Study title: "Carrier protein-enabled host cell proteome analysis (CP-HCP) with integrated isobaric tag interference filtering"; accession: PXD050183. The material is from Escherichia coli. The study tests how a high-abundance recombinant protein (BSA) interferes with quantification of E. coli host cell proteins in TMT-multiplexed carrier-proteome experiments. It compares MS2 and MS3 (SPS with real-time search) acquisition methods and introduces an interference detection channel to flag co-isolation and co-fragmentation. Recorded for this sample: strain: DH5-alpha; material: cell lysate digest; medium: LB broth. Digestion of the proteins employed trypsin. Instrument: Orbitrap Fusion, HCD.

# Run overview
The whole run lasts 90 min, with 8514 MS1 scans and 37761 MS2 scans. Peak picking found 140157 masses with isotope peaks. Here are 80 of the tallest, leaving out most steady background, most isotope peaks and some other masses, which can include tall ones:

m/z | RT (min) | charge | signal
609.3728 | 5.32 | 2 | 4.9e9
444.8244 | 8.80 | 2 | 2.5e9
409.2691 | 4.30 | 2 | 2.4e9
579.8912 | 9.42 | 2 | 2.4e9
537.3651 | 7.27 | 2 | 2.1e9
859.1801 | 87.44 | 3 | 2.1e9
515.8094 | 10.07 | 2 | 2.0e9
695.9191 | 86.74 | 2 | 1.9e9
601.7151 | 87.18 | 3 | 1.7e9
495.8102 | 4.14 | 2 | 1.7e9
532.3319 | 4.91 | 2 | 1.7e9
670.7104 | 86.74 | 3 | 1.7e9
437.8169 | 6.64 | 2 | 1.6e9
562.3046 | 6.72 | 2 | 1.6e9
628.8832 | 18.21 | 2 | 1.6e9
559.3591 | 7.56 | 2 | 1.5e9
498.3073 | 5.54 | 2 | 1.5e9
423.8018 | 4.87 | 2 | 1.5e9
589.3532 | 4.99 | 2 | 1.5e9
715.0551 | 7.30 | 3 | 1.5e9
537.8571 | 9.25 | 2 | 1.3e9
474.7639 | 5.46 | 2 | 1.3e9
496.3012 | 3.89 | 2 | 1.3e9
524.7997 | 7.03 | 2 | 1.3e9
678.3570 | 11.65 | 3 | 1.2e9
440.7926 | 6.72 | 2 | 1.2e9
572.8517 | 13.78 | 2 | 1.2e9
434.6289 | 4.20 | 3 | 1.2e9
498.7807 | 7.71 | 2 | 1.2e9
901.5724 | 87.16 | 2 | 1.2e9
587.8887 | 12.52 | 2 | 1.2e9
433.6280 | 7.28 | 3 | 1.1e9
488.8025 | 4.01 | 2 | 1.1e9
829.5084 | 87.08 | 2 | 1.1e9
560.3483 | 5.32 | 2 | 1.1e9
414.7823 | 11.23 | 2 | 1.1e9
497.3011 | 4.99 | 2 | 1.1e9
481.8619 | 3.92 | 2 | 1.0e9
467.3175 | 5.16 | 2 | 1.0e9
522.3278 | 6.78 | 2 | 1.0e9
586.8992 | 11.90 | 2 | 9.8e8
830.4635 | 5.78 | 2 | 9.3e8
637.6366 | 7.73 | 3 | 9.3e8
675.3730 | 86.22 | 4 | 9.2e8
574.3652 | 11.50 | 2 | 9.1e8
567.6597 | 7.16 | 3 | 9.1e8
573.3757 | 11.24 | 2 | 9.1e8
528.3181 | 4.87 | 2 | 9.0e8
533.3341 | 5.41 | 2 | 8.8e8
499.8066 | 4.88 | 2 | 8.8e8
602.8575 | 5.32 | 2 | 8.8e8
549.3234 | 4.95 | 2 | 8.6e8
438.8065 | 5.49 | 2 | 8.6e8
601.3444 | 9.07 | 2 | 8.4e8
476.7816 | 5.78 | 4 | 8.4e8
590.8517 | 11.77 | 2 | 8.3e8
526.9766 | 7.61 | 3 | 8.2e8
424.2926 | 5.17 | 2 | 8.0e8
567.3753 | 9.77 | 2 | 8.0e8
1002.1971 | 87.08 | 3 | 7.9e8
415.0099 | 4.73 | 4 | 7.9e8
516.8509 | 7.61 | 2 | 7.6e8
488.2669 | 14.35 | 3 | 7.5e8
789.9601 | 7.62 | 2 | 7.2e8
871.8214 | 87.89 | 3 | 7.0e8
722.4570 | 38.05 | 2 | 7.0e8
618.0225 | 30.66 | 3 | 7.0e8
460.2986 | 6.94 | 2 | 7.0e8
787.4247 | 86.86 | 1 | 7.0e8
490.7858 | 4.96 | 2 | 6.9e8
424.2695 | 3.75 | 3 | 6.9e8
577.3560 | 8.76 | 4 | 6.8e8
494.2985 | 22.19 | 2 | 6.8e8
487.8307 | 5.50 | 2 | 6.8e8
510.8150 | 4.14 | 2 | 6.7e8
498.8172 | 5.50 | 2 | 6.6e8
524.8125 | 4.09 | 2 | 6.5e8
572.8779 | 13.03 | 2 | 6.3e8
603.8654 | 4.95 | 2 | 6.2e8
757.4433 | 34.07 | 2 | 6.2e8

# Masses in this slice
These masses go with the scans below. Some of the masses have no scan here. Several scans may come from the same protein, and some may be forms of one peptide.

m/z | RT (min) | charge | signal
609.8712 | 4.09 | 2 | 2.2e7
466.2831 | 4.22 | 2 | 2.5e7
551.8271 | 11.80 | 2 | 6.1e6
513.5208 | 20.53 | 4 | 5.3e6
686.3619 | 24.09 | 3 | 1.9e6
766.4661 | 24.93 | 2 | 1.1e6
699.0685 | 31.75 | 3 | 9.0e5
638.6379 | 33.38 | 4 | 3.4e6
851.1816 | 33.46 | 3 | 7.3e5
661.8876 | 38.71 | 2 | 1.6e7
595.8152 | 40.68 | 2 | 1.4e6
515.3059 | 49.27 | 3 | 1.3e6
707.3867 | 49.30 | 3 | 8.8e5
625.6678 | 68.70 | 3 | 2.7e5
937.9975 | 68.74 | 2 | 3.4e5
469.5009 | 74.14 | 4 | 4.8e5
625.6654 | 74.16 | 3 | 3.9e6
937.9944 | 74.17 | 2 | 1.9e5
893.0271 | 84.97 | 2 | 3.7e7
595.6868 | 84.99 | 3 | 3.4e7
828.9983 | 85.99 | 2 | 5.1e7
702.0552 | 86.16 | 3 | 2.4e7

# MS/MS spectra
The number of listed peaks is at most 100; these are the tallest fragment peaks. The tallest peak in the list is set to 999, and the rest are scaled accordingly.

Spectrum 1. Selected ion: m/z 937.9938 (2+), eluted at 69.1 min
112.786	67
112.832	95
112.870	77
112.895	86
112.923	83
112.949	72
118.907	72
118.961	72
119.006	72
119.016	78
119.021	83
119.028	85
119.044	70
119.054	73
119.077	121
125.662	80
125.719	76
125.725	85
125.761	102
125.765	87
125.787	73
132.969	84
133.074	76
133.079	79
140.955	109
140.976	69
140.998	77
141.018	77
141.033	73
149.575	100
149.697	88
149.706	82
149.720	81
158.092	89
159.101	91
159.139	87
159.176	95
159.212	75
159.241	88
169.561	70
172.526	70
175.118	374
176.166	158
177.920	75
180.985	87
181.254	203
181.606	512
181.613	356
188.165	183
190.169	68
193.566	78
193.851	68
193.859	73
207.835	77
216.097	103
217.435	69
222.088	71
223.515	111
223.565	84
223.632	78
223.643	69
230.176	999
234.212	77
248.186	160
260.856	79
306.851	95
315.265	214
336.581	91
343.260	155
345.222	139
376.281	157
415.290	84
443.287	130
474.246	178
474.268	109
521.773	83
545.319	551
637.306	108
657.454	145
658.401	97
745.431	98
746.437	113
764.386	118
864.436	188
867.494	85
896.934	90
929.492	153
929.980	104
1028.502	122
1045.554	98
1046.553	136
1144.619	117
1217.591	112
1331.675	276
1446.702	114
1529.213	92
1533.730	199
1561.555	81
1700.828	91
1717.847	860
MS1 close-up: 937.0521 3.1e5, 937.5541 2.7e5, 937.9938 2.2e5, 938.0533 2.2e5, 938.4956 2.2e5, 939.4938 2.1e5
Ranking:
#1 [+229.1629]-LSDISWNVAGEEAVR | firm, 99%
Ion assignments: 545.319 b3+, 175.118 y1+, 315.265 a1+, 343.260 b1+, 929.492 precursor-NH3++, 345.222 y3+, 1144.619 b8+, 1217.591 y11+, 474.268 y4+, 745.431 b5+, 1045.554 b7+, 658.401 b4+, 158.092 y1-NH3+

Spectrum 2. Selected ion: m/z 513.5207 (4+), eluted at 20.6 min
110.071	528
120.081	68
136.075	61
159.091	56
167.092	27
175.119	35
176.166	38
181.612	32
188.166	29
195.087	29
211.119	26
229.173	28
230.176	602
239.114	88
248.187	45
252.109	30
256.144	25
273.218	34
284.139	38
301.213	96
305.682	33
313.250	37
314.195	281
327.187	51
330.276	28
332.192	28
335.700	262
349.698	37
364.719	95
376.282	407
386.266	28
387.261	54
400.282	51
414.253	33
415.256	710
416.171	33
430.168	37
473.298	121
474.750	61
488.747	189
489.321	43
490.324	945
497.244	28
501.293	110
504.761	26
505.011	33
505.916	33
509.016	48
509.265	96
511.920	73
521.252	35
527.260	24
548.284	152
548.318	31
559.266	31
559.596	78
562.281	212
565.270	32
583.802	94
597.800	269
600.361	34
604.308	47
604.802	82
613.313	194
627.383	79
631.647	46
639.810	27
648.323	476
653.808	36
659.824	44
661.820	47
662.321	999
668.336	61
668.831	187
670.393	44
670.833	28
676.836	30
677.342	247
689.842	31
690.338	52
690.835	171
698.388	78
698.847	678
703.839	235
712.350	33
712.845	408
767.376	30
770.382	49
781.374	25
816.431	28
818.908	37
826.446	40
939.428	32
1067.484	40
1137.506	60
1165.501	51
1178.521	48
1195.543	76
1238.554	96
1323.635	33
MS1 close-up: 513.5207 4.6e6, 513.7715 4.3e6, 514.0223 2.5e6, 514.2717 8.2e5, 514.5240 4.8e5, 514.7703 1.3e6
Ranking:
#1 [+229.1629]-ANPWQQFAETHNK[+229.1629] with a sodium ion in place of a proton (+21.982 Da) (unlocalised) | good, 90%
Ion assignments: 490.324 y2+, 415.256 b2+, 110.071 immonium H, 376.282 y1+, 314.195 y3++, 677.342 y9++, 613.313 y8++, 668.831 y9-NH3++, 473.298 y2-NH3+, 509.265 precursor-NH3++++, 301.213 b1+, 364.719 y4++, 604.802 y8-NH3++, 627.383 y3+, 698.388 b4+, 120.081 immonium F, 668.336 y9-H2O++, 159.091 immonium W, 387.261 a2+, 770.382 y10++, 509.016 precursor-H2O++++, 604.308 y8-H2O++, 670.393 a4+, 826.446 b5+, 818.908 y11++, 273.218 a1+, 1323.635 b9+, 305.682 y3-NH3++, 781.374 b11++

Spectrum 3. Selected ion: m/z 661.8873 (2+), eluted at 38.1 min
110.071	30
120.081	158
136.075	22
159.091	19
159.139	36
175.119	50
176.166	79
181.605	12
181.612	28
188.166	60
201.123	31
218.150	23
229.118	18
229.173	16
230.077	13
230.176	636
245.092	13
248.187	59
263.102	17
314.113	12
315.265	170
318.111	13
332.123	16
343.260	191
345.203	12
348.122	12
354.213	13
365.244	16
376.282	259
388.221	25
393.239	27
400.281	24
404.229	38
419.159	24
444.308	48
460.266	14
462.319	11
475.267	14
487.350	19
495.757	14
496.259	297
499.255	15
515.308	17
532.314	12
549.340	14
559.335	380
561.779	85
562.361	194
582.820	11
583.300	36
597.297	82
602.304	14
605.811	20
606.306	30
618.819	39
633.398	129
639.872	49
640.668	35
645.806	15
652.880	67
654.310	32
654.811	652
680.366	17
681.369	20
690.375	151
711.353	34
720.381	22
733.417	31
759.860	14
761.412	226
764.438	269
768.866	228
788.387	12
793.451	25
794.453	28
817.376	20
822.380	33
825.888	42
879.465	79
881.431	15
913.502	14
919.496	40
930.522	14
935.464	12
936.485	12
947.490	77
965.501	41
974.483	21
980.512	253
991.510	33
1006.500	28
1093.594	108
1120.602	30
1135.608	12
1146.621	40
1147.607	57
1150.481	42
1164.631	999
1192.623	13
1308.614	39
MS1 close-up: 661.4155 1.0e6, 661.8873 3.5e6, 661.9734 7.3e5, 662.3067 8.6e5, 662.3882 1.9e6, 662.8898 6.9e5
Ranking:
#1 [+229.1629]-ITDMAWK[+229.1629] | firm, 99%
Ion assignments: 559.335 b3+, 764.438 y4+, 376.282 y1+, 980.512 y6+, 761.412 b5+, 562.361 y2+, 343.260 b1+, 315.265 a1+, 690.375 b4+, 633.398 y3+, 879.465 y5+, 947.490 b6+, 652.880 precursor-H2O++, 444.308 b2+, 919.496 a6+, 733.417 a5+, 159.091 immonium W

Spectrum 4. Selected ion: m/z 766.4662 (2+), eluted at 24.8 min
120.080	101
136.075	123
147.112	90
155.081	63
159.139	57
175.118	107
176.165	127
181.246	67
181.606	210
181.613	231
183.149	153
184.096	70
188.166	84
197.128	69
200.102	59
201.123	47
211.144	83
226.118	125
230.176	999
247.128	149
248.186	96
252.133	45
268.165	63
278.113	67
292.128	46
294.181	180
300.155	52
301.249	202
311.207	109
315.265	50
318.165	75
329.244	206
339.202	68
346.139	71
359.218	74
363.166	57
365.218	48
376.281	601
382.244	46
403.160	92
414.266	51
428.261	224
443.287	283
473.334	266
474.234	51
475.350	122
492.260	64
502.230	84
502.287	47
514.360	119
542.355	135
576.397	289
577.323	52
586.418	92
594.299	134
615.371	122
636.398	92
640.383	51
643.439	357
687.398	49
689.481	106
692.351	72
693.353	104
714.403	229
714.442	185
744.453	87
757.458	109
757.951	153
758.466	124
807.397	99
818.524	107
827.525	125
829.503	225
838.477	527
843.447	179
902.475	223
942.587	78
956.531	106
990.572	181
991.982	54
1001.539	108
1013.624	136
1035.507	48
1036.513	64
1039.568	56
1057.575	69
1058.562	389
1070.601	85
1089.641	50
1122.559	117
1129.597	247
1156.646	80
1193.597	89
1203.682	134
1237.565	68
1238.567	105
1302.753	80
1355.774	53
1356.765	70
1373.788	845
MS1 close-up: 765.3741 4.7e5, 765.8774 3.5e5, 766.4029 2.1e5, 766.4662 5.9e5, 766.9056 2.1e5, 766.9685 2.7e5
Ranking:
#1 [+229.1629]-VNVGDEITVK[+229.1629] | firm, 99%
Ion assignments: 376.281 y1+, 576.397 y3+, 443.287 b2+, 714.403 b5+, 329.244 b1+, 301.249 a1+, 990.572 y7+, 843.447 b6+, 757.951 precursor-NH3++, 542.355 b3+, 1203.682 y9+, 475.350 y2+, 514.360 a3+, 757.458 precursor-H2O++, 818.524 y5+, 689.481 y4+, 956.531 b7+, 1156.646 b9+, 1057.575 b8+, 1039.568 b8-H2O+, 1089.641 y8+

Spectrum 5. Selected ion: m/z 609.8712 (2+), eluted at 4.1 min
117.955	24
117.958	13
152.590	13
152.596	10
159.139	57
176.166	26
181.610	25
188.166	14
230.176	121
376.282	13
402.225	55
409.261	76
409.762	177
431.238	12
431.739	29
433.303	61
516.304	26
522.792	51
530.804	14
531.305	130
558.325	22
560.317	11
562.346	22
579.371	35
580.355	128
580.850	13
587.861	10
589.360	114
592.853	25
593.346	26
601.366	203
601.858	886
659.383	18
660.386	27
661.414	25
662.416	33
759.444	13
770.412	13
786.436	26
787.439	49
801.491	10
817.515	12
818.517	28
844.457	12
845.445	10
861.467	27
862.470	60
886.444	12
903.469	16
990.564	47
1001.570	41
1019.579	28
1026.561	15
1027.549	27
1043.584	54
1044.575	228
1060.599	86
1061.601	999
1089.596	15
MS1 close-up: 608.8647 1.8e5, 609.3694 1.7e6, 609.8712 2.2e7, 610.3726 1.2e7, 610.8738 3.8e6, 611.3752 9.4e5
Ranking:
#1 [+229.1629]-GDRVEGK[+229.1629] | good, 90%
Ion assignments: 601.366 precursor-NH3++, 409.261 y5++, 433.303 y2+, 402.225 b2+, 786.436 b5+, 661.414 y4+, 562.346 y3+, 558.325 b3+, 376.282 y1+, 817.515 y5+

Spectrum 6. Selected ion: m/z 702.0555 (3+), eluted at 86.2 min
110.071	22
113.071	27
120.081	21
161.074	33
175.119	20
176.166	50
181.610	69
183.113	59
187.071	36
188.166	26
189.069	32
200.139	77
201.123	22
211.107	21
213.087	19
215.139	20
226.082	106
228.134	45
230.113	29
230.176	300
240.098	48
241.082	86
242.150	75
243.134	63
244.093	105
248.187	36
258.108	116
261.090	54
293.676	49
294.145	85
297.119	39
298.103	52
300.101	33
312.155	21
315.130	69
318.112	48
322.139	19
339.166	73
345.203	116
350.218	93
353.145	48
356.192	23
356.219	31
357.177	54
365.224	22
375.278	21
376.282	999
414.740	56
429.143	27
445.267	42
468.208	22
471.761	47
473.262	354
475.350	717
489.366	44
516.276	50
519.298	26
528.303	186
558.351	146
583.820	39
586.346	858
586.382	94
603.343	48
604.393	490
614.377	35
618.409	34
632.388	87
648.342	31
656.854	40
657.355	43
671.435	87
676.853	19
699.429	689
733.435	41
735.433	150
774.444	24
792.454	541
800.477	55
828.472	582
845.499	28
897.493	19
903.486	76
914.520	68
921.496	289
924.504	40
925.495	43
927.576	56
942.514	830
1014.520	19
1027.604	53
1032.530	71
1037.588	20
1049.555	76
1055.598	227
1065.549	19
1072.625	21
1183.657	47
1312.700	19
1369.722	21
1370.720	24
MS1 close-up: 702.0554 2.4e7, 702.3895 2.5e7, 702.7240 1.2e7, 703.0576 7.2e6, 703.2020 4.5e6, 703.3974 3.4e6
Ranking:
#1 [+229.1629]-DQLLENLQEGMEVK[+229.1629] | firm, 99%
Ion assignments: 376.282 y1+, 586.346 b3+, 942.514 b6+, 475.350 y2+, 699.429 b4+, 828.472 b5+, 792.454 y5+, 604.393 y3+, 473.262 b2+, 921.496 y6+, 1055.598 b7+, 735.433 y4+, 558.351 a3+, 345.203 b1+, 258.108 int QE, 226.082 int EN-H2O, 244.093 int EN, 586.382 y3-H2O+, 671.435 a4+, 200.139 int NL-CO, 1049.555 y7+, 903.486 y6-H2O+, 242.150 int QL, 339.166 int LEN-H2O, 1032.530 y7-NH3+, 315.130 int QEG, 914.520 a6+, 243.134 int LE, 800.477 a5+, 261.090 int ME, 357.177 int LEN, 1027.604 a7+, 516.276 y7-H2O++, 240.098 int QE-H2O, 318.112 int EGM, 1183.657 b8+, 228.134 int NL, 925.495 b6-NH3+, 445.267 a2+, 924.504 b6-H2O+, 297.119 int QEG-H2O, 187.071 int EG, 300.101 int EGM-H2O, 161.074 int GM-CO, 189.069 int GM, 356.219 int LLE, 230.113 int QE-CO, 774.444 y5-H2O+, 1370.720 b10+ M+1, 356.192 int NLQ, 1369.722 b10+, 215.139 int LE-CO, 1037.588 b7-H2O+, 1312.700 b9+
Looks chimeric with: [+229.1629]-STLTPVVISNMDEIK[+229.1629] (3+, m/z 702.41): 489.366 y2+, 618.409 y3+, 632.388 b4+, 733.435 y4+, 927.576 b7+, 1065.549 y7+

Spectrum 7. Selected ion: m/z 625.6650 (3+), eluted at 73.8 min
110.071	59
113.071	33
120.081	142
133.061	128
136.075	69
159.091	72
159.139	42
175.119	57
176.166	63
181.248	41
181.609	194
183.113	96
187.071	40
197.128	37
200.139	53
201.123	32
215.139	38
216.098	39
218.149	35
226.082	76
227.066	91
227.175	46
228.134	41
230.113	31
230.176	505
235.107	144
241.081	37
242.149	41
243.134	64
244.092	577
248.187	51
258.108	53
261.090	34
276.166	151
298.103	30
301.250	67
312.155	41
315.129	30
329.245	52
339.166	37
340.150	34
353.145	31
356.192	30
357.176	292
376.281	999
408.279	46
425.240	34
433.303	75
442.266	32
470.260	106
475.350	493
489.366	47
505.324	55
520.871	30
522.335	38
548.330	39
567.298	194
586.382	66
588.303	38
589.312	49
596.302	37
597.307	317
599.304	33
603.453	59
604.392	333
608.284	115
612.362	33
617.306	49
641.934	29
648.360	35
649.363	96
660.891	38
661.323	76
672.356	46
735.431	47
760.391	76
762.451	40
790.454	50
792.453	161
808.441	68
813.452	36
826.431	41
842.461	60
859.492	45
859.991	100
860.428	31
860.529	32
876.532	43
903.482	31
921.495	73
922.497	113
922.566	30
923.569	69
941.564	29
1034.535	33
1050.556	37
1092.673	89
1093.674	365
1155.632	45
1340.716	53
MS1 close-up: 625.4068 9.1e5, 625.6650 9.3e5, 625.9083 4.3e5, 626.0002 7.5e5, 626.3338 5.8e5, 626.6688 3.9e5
Against scan 6, this peptide measures about 229.17 Da lighter. Recurring here: that scan's y1+, y2+, y3+, y4+, y5+ and y6+. Shifted by that mass: scan 6's b2+ to 244.092, b3+ to 357.176, b4+ to 470.260, b5+ to 599.304, b7+ to 826.431.
Ranking:
#1 DQLLENLQEGMEVK[+229.1629] | firm, 99%
Ion assignments: 376.281 y1+, 244.092 b2+, 475.350 y2+, 604.392 y3+, 357.176 b3+, 792.453 y5+, 470.260 b4+, 227.066 b2-NH3+, 226.082 b2-H2O+, 921.495 y6+, 586.382 y3-H2O+, 735.431 y4+, 826.431 b7+, 216.098 a2+, 339.166 b3-H2O+, 340.150 b3-NH3+, 599.304 b5+, 442.266 a4+, 903.482 y6-H2O+, 315.129 int QEG, 356.192 int NLQ

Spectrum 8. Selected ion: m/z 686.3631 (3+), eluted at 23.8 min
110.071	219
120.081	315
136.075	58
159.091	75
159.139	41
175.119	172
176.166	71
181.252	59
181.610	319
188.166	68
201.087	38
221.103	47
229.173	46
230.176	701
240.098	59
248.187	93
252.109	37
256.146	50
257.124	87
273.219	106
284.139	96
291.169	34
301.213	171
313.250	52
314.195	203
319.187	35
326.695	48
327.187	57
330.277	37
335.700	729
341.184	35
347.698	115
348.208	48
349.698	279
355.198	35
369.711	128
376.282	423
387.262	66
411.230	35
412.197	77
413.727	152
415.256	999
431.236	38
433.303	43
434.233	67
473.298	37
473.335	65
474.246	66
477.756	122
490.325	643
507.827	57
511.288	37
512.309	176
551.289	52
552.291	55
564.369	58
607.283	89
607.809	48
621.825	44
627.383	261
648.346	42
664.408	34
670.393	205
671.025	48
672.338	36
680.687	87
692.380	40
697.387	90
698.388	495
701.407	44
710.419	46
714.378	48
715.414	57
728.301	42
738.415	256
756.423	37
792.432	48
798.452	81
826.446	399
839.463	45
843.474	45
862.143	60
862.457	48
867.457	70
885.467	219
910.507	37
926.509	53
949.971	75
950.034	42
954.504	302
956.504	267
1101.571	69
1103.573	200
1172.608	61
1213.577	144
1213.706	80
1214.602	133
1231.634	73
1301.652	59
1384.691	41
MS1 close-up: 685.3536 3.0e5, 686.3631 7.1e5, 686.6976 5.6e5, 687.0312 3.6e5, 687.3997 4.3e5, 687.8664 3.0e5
Compared with scan 2, the neutral mass is about 6.01 Da heavier. The peaks in common include scan 2's b1+, b2+, b4+, b5+, y1+, y2+, y3+ and y3++.
Ranking:
#1 [+229.1629]-ANPWQQFAET[+27.9949]HNK[+229.1629] | good, 90%
Ion assignments: 415.256 b2+, 490.325 y2+, 698.388 b4+, 376.282 y1+, 826.446 b5+, 120.081 immonium F, 954.504 b6+, 956.504 y6+, 627.383 y3+, 738.415 y4-H2O+, 110.071 immonium H, 885.467 y5+, 670.393 a4+, 314.195 y3++, 1103.573 y7+, 512.309 b3+, 301.213 b1+, 1214.602 y8-NH3+, 369.711 y4-H2O++, 273.219 a1+, 284.139 int PW, 257.124 int QQ, 680.687 precursor-NH3+++, 798.452 a5+, 412.197 int PWQ, 159.091 immonium W, 1231.634 y8+, 867.457 y5-H2O+, 1101.571 b7+, 434.233 y5-H2O++, 387.262 a2+, 1172.608 b8+, 1301.652 b9+, 552.291 y7++, 926.509 a6+, 256.146 int PW-CO, 607.809 y8-NH3++, 201.087 int AE, 252.109 int HN, 473.298 y2-NH3+, 756.423 y4+

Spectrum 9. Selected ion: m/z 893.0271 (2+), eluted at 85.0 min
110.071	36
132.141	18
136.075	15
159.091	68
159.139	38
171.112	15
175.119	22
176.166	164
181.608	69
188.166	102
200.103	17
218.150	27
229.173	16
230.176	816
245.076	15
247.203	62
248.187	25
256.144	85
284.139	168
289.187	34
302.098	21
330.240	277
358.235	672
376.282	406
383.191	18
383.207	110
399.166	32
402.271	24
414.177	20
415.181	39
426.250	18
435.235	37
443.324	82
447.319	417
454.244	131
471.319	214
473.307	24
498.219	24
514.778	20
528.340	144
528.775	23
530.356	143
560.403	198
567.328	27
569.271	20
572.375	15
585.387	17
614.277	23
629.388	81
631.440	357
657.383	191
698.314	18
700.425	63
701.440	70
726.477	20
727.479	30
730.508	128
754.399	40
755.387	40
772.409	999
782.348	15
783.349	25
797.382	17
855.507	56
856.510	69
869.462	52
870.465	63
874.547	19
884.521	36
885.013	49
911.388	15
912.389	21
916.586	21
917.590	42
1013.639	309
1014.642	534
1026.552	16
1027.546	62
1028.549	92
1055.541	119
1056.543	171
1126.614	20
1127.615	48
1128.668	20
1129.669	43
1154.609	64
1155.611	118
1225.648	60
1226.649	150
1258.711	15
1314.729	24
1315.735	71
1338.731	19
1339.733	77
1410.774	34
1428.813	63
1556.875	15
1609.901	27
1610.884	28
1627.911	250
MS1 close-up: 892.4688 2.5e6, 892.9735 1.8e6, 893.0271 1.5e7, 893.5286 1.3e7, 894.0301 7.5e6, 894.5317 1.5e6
Ranking:
#1 [+229.1629]-QLGEDPWVAIAK[+229.1629] | firm, 99%
Ion assignments: 772.409 b5+, 358.235 b1+, 447.319 y2+, 376.282 y1+, 631.440 y4+, 1013.639 y7+, 330.240 a1+, 471.319 b2+, 560.403 y3+, 657.383 b4+, 284.139 int PW, 528.340 b3+, 454.244 int PWVA, 730.508 y5+, 1055.541 b7+, 383.207 int PWV, 256.144 int PW-CO, 443.324 a2+, 629.388 a4+, 159.091 immonium W, 1154.609 b8+, 1027.546 a7+, 1225.648 b9+, 869.462 b6+, 754.399 b5-H2O+, 755.387 b5-NH3+, 884.521 precursor-NH3++, 1410.774 y11-NH3+, 399.166 int DPW, 567.328 int PWVAI, 1314.729 y10+, 916.586 y6+, 302.098 int GED, 1128.668 y8+, 1126.614 a8+, 1338.731 b10+, 171.112 int LG, 245.076 int ED

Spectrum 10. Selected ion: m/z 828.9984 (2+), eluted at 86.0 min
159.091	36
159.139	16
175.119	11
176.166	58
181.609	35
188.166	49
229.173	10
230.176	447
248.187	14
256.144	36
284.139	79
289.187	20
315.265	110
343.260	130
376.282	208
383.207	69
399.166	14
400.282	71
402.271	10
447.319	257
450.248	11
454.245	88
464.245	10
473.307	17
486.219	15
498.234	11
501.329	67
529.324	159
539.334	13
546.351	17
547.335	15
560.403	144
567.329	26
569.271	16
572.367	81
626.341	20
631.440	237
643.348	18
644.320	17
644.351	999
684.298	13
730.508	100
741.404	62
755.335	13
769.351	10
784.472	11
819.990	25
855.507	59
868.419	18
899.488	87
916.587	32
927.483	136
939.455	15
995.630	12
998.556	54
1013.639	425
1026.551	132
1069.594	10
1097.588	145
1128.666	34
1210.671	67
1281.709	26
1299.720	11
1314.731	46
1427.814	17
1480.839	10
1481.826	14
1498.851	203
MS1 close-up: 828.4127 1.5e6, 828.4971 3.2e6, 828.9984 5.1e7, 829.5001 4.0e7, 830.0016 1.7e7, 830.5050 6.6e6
Against scan 9, this peptide measures about 128.06 Da lighter. The peaks in common include scan 9's y2+, y3+, y4+, y5+, y6+, y7+, y8+ and y10+. Moved by the same mass: scan 9's b2+ to 343.260 (b1+ here), b3+ to 400.282 (b2+ here), b4+ to 529.324 (b3+ here), b5+ to 644.351 (b4+ here), b6+ to 741.404 (b5+ here).
Ranking:
#1 [+229.1629]-LGEDPWVAIAK[+229.1629] | firm, 99%
Ion assignments: 644.351 b4+, 1013.639 y7+, 447.319 y2+, 631.440 y4+, 376.282 y1+, 529.324 b3+, 1097.588 b8+, 560.403 y3+, 927.483 b6+, 1026.551 b7+, 343.260 b1+, 315.265 a1+, 730.508 y5+, 899.488 a6+, 284.139 int PW, 400.282 b2+, 1210.671 b9+, 501.329 a3+, 741.404 b5+, 998.556 a7+, 1314.731 y10+, 159.091 immonium W, 256.144 int PW-CO, 1128.666 y8+, 916.587 y6+, 1281.709 b10+, 819.990 precursor-H2O++, 626.341 b4-H2O+, 1069.594 a8+

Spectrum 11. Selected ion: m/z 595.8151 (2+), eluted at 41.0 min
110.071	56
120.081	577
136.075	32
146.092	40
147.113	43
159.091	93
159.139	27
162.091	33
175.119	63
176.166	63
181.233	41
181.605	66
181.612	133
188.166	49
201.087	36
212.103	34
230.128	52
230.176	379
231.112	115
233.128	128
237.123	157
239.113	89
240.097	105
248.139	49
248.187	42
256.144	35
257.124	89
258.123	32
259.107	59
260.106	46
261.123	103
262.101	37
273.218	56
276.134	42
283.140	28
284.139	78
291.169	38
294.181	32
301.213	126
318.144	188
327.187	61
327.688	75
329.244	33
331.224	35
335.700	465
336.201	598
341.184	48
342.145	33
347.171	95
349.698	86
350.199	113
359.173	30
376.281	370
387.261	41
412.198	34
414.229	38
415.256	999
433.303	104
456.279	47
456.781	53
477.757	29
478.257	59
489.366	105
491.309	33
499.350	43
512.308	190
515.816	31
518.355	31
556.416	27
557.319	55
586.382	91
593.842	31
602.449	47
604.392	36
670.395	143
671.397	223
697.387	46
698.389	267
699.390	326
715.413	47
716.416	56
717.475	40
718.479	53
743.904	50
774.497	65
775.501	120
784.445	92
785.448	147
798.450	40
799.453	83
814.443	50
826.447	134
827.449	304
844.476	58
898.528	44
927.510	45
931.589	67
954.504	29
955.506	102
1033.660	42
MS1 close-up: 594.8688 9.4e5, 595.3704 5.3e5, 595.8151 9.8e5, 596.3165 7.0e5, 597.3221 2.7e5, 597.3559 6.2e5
Relative to scan 2, this peptide measures about 860.44 Da lighter. The peaks in common include scan 2's b1+, b2+, b4+ and b5+.
Ranking:
#1 [+229.1629]-ANPWQQFA | good, 95%
Ion assignments: 415.256 b2+, 120.081 immonium F, 698.389 b4+, 512.308 b3+, 237.123 y2+, 670.395 a4+, 826.447 b5+, 301.213 b1+, 159.091 immonium W, 273.218 a1+, 387.261 a2+, 798.450 a5+, 954.504 b6+

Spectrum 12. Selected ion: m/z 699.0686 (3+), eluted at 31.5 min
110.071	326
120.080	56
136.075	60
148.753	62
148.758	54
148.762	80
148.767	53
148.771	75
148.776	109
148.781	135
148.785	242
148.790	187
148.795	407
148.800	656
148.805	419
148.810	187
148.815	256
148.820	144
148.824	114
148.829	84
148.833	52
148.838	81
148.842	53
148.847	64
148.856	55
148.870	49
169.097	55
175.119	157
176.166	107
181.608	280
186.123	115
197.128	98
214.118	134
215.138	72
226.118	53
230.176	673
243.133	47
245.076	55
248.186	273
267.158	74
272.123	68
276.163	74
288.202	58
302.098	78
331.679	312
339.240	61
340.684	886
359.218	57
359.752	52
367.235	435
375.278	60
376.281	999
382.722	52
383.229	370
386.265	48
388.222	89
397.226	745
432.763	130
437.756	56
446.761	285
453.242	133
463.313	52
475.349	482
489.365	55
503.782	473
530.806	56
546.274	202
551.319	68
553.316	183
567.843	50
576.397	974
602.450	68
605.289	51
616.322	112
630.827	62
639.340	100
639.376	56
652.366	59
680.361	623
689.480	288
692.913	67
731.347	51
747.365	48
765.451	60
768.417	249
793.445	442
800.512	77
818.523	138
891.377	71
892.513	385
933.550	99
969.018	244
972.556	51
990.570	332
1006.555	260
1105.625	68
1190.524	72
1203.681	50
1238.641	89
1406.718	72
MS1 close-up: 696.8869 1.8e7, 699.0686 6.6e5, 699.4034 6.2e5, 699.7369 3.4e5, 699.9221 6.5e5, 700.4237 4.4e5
Relative to scan 4, this peptide measures about 563.27 Da heavier. Shared peaks include that scan's y1+, y2+, y3+, y4+, y5+, y7+ and y9+. Shifted by that mass: scan 4's b1+ to 892.513 (b6+ here), b2+ to 1006.555 (b7+ here), b3+ to 1105.625 (b8+ here), b6+ to 1406.718 (b11+ here).
Ranking:
#1 [+229.1629]-HPSEIVNVGDEITVK[+229.1629] | firm, 99%
Ion assignments: 376.281 y1+, 576.397 y3+, 340.684 b4++, 397.226 b5++, 680.361 b4+, 475.349 y2+, 503.782 b7++, 793.445 b5+, 367.235 b1+, 892.513 b6+, 990.570 y7+, 110.071 immonium H, 331.679 b4-H2O++, 689.480 y4+, 446.761 b6++, 1006.555 b7+, 553.316 b8++, 818.523 y5+, 214.118 int VN, 186.123 int VN-CO, 639.340 b10++, 933.550 y6+, 197.128 int IT-H2O, 388.222 b5-H2O++, 302.098 int GDE, 800.512 y5-H2O+, 267.158 b3-H2O++, 276.163 b3++, 215.138 int IT, 1406.718 b11+, 272.123 int VGD, 551.319 b3+, 1105.625 b8+, 630.827 b10-NH3++, 339.240 a1+, 765.451 a5+, 652.366 a4+, 437.756 b6-H2O++, 245.076 int DE, 972.556 y7-H2O+, 1203.681 y9+, 243.133 int EI

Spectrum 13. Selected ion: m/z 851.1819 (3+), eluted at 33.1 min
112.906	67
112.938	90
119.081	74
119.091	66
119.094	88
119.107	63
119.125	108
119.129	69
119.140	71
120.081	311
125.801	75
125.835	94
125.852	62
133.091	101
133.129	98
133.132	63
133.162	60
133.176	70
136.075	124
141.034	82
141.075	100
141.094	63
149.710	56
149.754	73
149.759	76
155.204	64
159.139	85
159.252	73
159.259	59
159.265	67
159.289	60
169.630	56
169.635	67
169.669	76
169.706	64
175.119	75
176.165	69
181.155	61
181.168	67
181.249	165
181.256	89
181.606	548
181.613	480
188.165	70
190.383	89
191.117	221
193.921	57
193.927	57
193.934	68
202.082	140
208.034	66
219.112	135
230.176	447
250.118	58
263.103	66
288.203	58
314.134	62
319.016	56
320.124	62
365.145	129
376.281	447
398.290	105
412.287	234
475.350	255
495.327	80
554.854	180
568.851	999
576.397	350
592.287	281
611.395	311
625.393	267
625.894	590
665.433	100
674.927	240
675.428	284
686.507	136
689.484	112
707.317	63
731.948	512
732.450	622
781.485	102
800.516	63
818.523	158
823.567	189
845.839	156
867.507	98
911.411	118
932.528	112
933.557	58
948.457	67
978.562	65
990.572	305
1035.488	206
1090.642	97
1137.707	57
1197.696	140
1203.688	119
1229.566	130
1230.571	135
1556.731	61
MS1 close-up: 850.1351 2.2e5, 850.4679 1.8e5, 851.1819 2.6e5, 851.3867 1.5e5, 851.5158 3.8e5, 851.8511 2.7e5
Relative to scan 12, the neutral mass is about 456.34 Da heavier. The peaks in common include scan 12's y1+, y2+, y3+, y4+, y5+, y6+, y7+ and y9+. Shifted by that mass, divided by the ion's charge: scan 12's b1+ to 823.567 (b3+ here), b4++ to 568.851 (b6++ here), b5++ to 625.393 (b7++ here), b6++ to 674.927 (b8++ here), b7++ to 731.948 (b9++ here).
Ranking:
#1 [+229.1629]-VK[+229.1629]HPSEIVNVGDEITVK[+229.1629] | firm, 99%
Ion assignments: 568.851 b6++, 732.450 b9++ M+1, 731.948 b9++, 376.281 y1+, 576.397 y3+, 990.572 y7+, 675.428 b8++ M+1, 625.393 b7++, 475.350 y2+, 674.927 b8++, 412.287 b3++, 823.567 b3+, 818.523 y5+, 686.507 b2+, 1203.688 y9+, 689.484 y4+, 781.485 b10++, 867.507 b12++, 495.327 b5-H2O++, 800.516 y5-H2O+, 933.557 y6+

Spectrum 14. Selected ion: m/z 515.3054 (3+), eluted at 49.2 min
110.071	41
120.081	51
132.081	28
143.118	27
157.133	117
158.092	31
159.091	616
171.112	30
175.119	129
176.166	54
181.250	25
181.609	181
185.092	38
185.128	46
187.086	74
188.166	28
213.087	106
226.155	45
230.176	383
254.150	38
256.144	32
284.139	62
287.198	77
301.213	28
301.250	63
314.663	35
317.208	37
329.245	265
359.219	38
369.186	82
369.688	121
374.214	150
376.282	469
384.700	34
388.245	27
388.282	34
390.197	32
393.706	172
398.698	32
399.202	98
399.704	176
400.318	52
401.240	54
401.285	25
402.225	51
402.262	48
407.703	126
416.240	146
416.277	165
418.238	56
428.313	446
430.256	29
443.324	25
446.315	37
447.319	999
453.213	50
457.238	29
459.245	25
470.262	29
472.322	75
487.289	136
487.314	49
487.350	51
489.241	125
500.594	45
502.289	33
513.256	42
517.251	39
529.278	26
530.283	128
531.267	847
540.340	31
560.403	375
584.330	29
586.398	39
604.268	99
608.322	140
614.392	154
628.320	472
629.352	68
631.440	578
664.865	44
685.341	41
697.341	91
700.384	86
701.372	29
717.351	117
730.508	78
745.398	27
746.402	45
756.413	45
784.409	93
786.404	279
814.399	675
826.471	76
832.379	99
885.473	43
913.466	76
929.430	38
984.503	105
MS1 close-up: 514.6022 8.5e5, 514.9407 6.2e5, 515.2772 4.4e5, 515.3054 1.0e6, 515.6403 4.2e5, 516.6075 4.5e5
Relative to scan 10, this peptide measures about 113.09 Da lighter. The peaks in common include scan 10's y1+, y2+, y3+, y4+ and y5+. Shifted by that mass: scan 10's b2+ to 287.198 (b1+ here), b3+ to 416.240 (b2+ here), b4+ to 531.267 (b3+ here), b5+ to 628.320 (b4+ here), b6+ to 814.399 (b5+ here).
Ranking:
#1 [+229.1629]-GEDPWVAIAK[+229.1629] | firm, 99%
Ion assignments: 447.319 y2+, 531.267 b3+, 814.399 b5+, 159.091 immonium W, 631.440 y4+, 628.320 b4+, 376.282 y1+, 560.403 y3+, 786.404 a5+, 416.240 b2+, 157.133 int AI-CO, 213.087 int DP, 984.503 b7+, 730.508 y5+, 287.198 b1+, 913.466 b6+, 629.352 y9++, 185.128 int AI, 885.473 a6+, 513.256 b3-H2O+, 185.092 int DP-CO, 171.112 int VA, 388.245 a2+, 143.118 int VA-CO

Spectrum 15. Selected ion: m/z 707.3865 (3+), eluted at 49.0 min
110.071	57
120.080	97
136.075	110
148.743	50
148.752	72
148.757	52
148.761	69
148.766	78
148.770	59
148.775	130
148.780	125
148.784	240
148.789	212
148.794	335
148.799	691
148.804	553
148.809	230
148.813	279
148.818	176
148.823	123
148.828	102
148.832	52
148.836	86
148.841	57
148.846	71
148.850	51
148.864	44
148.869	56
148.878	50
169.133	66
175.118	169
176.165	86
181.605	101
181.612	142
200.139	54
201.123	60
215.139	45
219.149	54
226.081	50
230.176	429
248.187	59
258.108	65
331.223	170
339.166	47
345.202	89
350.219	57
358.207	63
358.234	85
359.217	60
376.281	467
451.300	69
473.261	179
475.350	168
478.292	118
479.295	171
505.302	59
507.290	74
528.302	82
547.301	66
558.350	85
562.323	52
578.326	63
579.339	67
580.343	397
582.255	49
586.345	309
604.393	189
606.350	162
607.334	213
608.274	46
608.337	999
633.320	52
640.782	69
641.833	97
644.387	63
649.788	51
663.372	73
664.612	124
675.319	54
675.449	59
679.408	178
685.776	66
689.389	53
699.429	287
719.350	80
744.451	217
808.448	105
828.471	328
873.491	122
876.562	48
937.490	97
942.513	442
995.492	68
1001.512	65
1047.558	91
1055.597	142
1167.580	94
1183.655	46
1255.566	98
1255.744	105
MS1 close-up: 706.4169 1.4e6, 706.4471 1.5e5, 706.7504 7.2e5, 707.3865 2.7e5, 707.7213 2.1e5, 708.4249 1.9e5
Relative to scan 6, the neutral mass is about 15.99 Da heavier. The peaks in common include scan 6's b4+, b5+, b6+, b7+, b8+, y1+, y2+ and y3+. Shifted by that mass: scan 6's y5+ to 808.448, y6+ to 937.490.
Ranking:
#1 [+229.1629]-DQLLENLQEGM[+15.9949]EVK[+229.1629] | firm, 99%
Ion assignments: 376.281 y1+, 942.513 b6+, 828.471 b5+, 586.345 b3+, 699.429 b4+, 744.451 y5-CH4SO+, 604.393 y3+, 473.261 b2+, 475.350 y2+, 1055.597 b7+, 873.491 y6-CH4SO+, 808.448 y5+, 937.490 y6+, 1047.558 y7-H2O+, 345.202 b1+, 558.350 a3+, 1183.655 b8+

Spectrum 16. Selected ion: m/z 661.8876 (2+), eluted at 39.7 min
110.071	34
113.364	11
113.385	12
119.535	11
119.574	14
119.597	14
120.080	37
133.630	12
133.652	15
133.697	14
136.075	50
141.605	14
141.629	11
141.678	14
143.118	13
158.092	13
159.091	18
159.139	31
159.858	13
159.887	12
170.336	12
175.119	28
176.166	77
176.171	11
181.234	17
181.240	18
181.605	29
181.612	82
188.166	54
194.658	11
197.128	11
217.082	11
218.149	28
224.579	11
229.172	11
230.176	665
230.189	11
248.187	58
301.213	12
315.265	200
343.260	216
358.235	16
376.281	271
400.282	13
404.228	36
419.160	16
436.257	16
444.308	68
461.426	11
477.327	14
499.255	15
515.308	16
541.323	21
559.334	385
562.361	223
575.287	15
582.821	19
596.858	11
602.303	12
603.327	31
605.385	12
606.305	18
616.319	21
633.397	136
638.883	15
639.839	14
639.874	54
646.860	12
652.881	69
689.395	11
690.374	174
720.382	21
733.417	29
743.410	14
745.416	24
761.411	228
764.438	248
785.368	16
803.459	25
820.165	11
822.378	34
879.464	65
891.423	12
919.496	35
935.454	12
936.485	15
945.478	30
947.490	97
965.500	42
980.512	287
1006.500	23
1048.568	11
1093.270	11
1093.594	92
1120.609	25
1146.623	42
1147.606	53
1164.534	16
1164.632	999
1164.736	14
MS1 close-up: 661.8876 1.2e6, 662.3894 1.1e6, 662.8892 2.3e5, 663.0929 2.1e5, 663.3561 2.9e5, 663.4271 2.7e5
Same precursor as scan 3, but 2 min later. Shared peaks include that scan's b5+, b6+, y1+, y2+, y3+, y4+, y5+ and y6+.
Ranking:
#1 [+229.1629]-ITDMAWK[+229.1629] | firm, 99%
Ion assignments: 559.334 b3+, 980.512 y6+, 376.281 y1+, 764.438 y4+, 761.411 b5+, 562.361 y2+, 343.260 b1+, 315.265 a1+, 690.374 b4+, 633.397 y3+, 947.490 b6+, 652.881 precursor-H2O++, 444.308 b2+, 879.464 y5+, 919.496 a6+, 733.417 a5+, 541.323 b3-H2O+, 159.091 immonium W, 419.160 int TDMA, 743.410 b5-H2O+, 217.082 int TD

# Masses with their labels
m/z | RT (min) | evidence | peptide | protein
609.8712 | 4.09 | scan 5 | [+229.1629]-GDRVEGK[+229.1629] | rpsA
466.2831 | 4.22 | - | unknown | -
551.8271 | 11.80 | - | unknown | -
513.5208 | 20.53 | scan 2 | [+229.1629]-ANPWQQFAETHNK[+229.1629] with a sodium ion in place of a proton (+21.982 Da) (unlocalised) | rpsA
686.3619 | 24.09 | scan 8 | [+229.1629]-ANPWQQFAET[+27.9949]HNK[+229.1629] | rpsA
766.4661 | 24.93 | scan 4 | [+229.1629]-VNVGDEITVK[+229.1629] | rpsA
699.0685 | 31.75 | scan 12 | [+229.1629]-HPSEIVNVGDEITVK[+229.1629] | rpsA
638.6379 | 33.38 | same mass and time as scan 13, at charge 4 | [+229.1629]-VK[+229.1629]HPSEIVNVGDEITVK[+229.1629] | rpsA
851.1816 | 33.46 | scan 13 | [+229.1629]-VK[+229.1629]HPSEIVNVGDEITVK[+229.1629] | rpsA
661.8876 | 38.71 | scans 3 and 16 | [+229.1629]-ITDMAWK[+229.1629] | rpsA
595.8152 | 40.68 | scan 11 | [+229.1629]-ANPWQQFA | rpsA
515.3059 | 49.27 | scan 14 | [+229.1629]-GEDPWVAIAK[+229.1629] | rpsA
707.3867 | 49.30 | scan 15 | [+229.1629]-DQLLENLQEGM[+15.9949]EVK[+229.1629] | rpsA
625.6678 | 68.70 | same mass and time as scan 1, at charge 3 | [+229.1629]-LSDISWNVAGEEAVR | rpsA
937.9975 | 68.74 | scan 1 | [+229.1629]-LSDISWNVAGEEAVR | rpsA
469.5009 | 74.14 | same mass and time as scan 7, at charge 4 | DQLLENLQEGMEVK[+229.1629] | rpsA
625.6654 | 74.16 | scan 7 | DQLLENLQEGMEVK[+229.1629] | rpsA
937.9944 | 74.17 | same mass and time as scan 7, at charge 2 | DQLLENLQEGMEVK[+229.1629] | rpsA
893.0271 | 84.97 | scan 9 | [+229.1629]-QLGEDPWVAIAK[+229.1629] | rpsA
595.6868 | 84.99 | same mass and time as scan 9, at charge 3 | [+229.1629]-QLGEDPWVAIAK[+229.1629] | rpsA
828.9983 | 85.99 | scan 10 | [+229.1629]-LGEDPWVAIAK[+229.1629] | rpsA
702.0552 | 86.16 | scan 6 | [+229.1629]-DQLLENLQEGMEVK[+229.1629] | rpsA

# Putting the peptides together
- Scans 1, 2, 3, 4, 5, 6, 7, 8, 9, 10, 11, 12, 13, 14, 15 and 16: 12 peptides of Small ribosomal subunit protein bS1 (rpsA, P0AG69). These scans cover residues 183-196, 220-226, 228-244, 261-272, 351-370 and 393-407 of its 557 residues.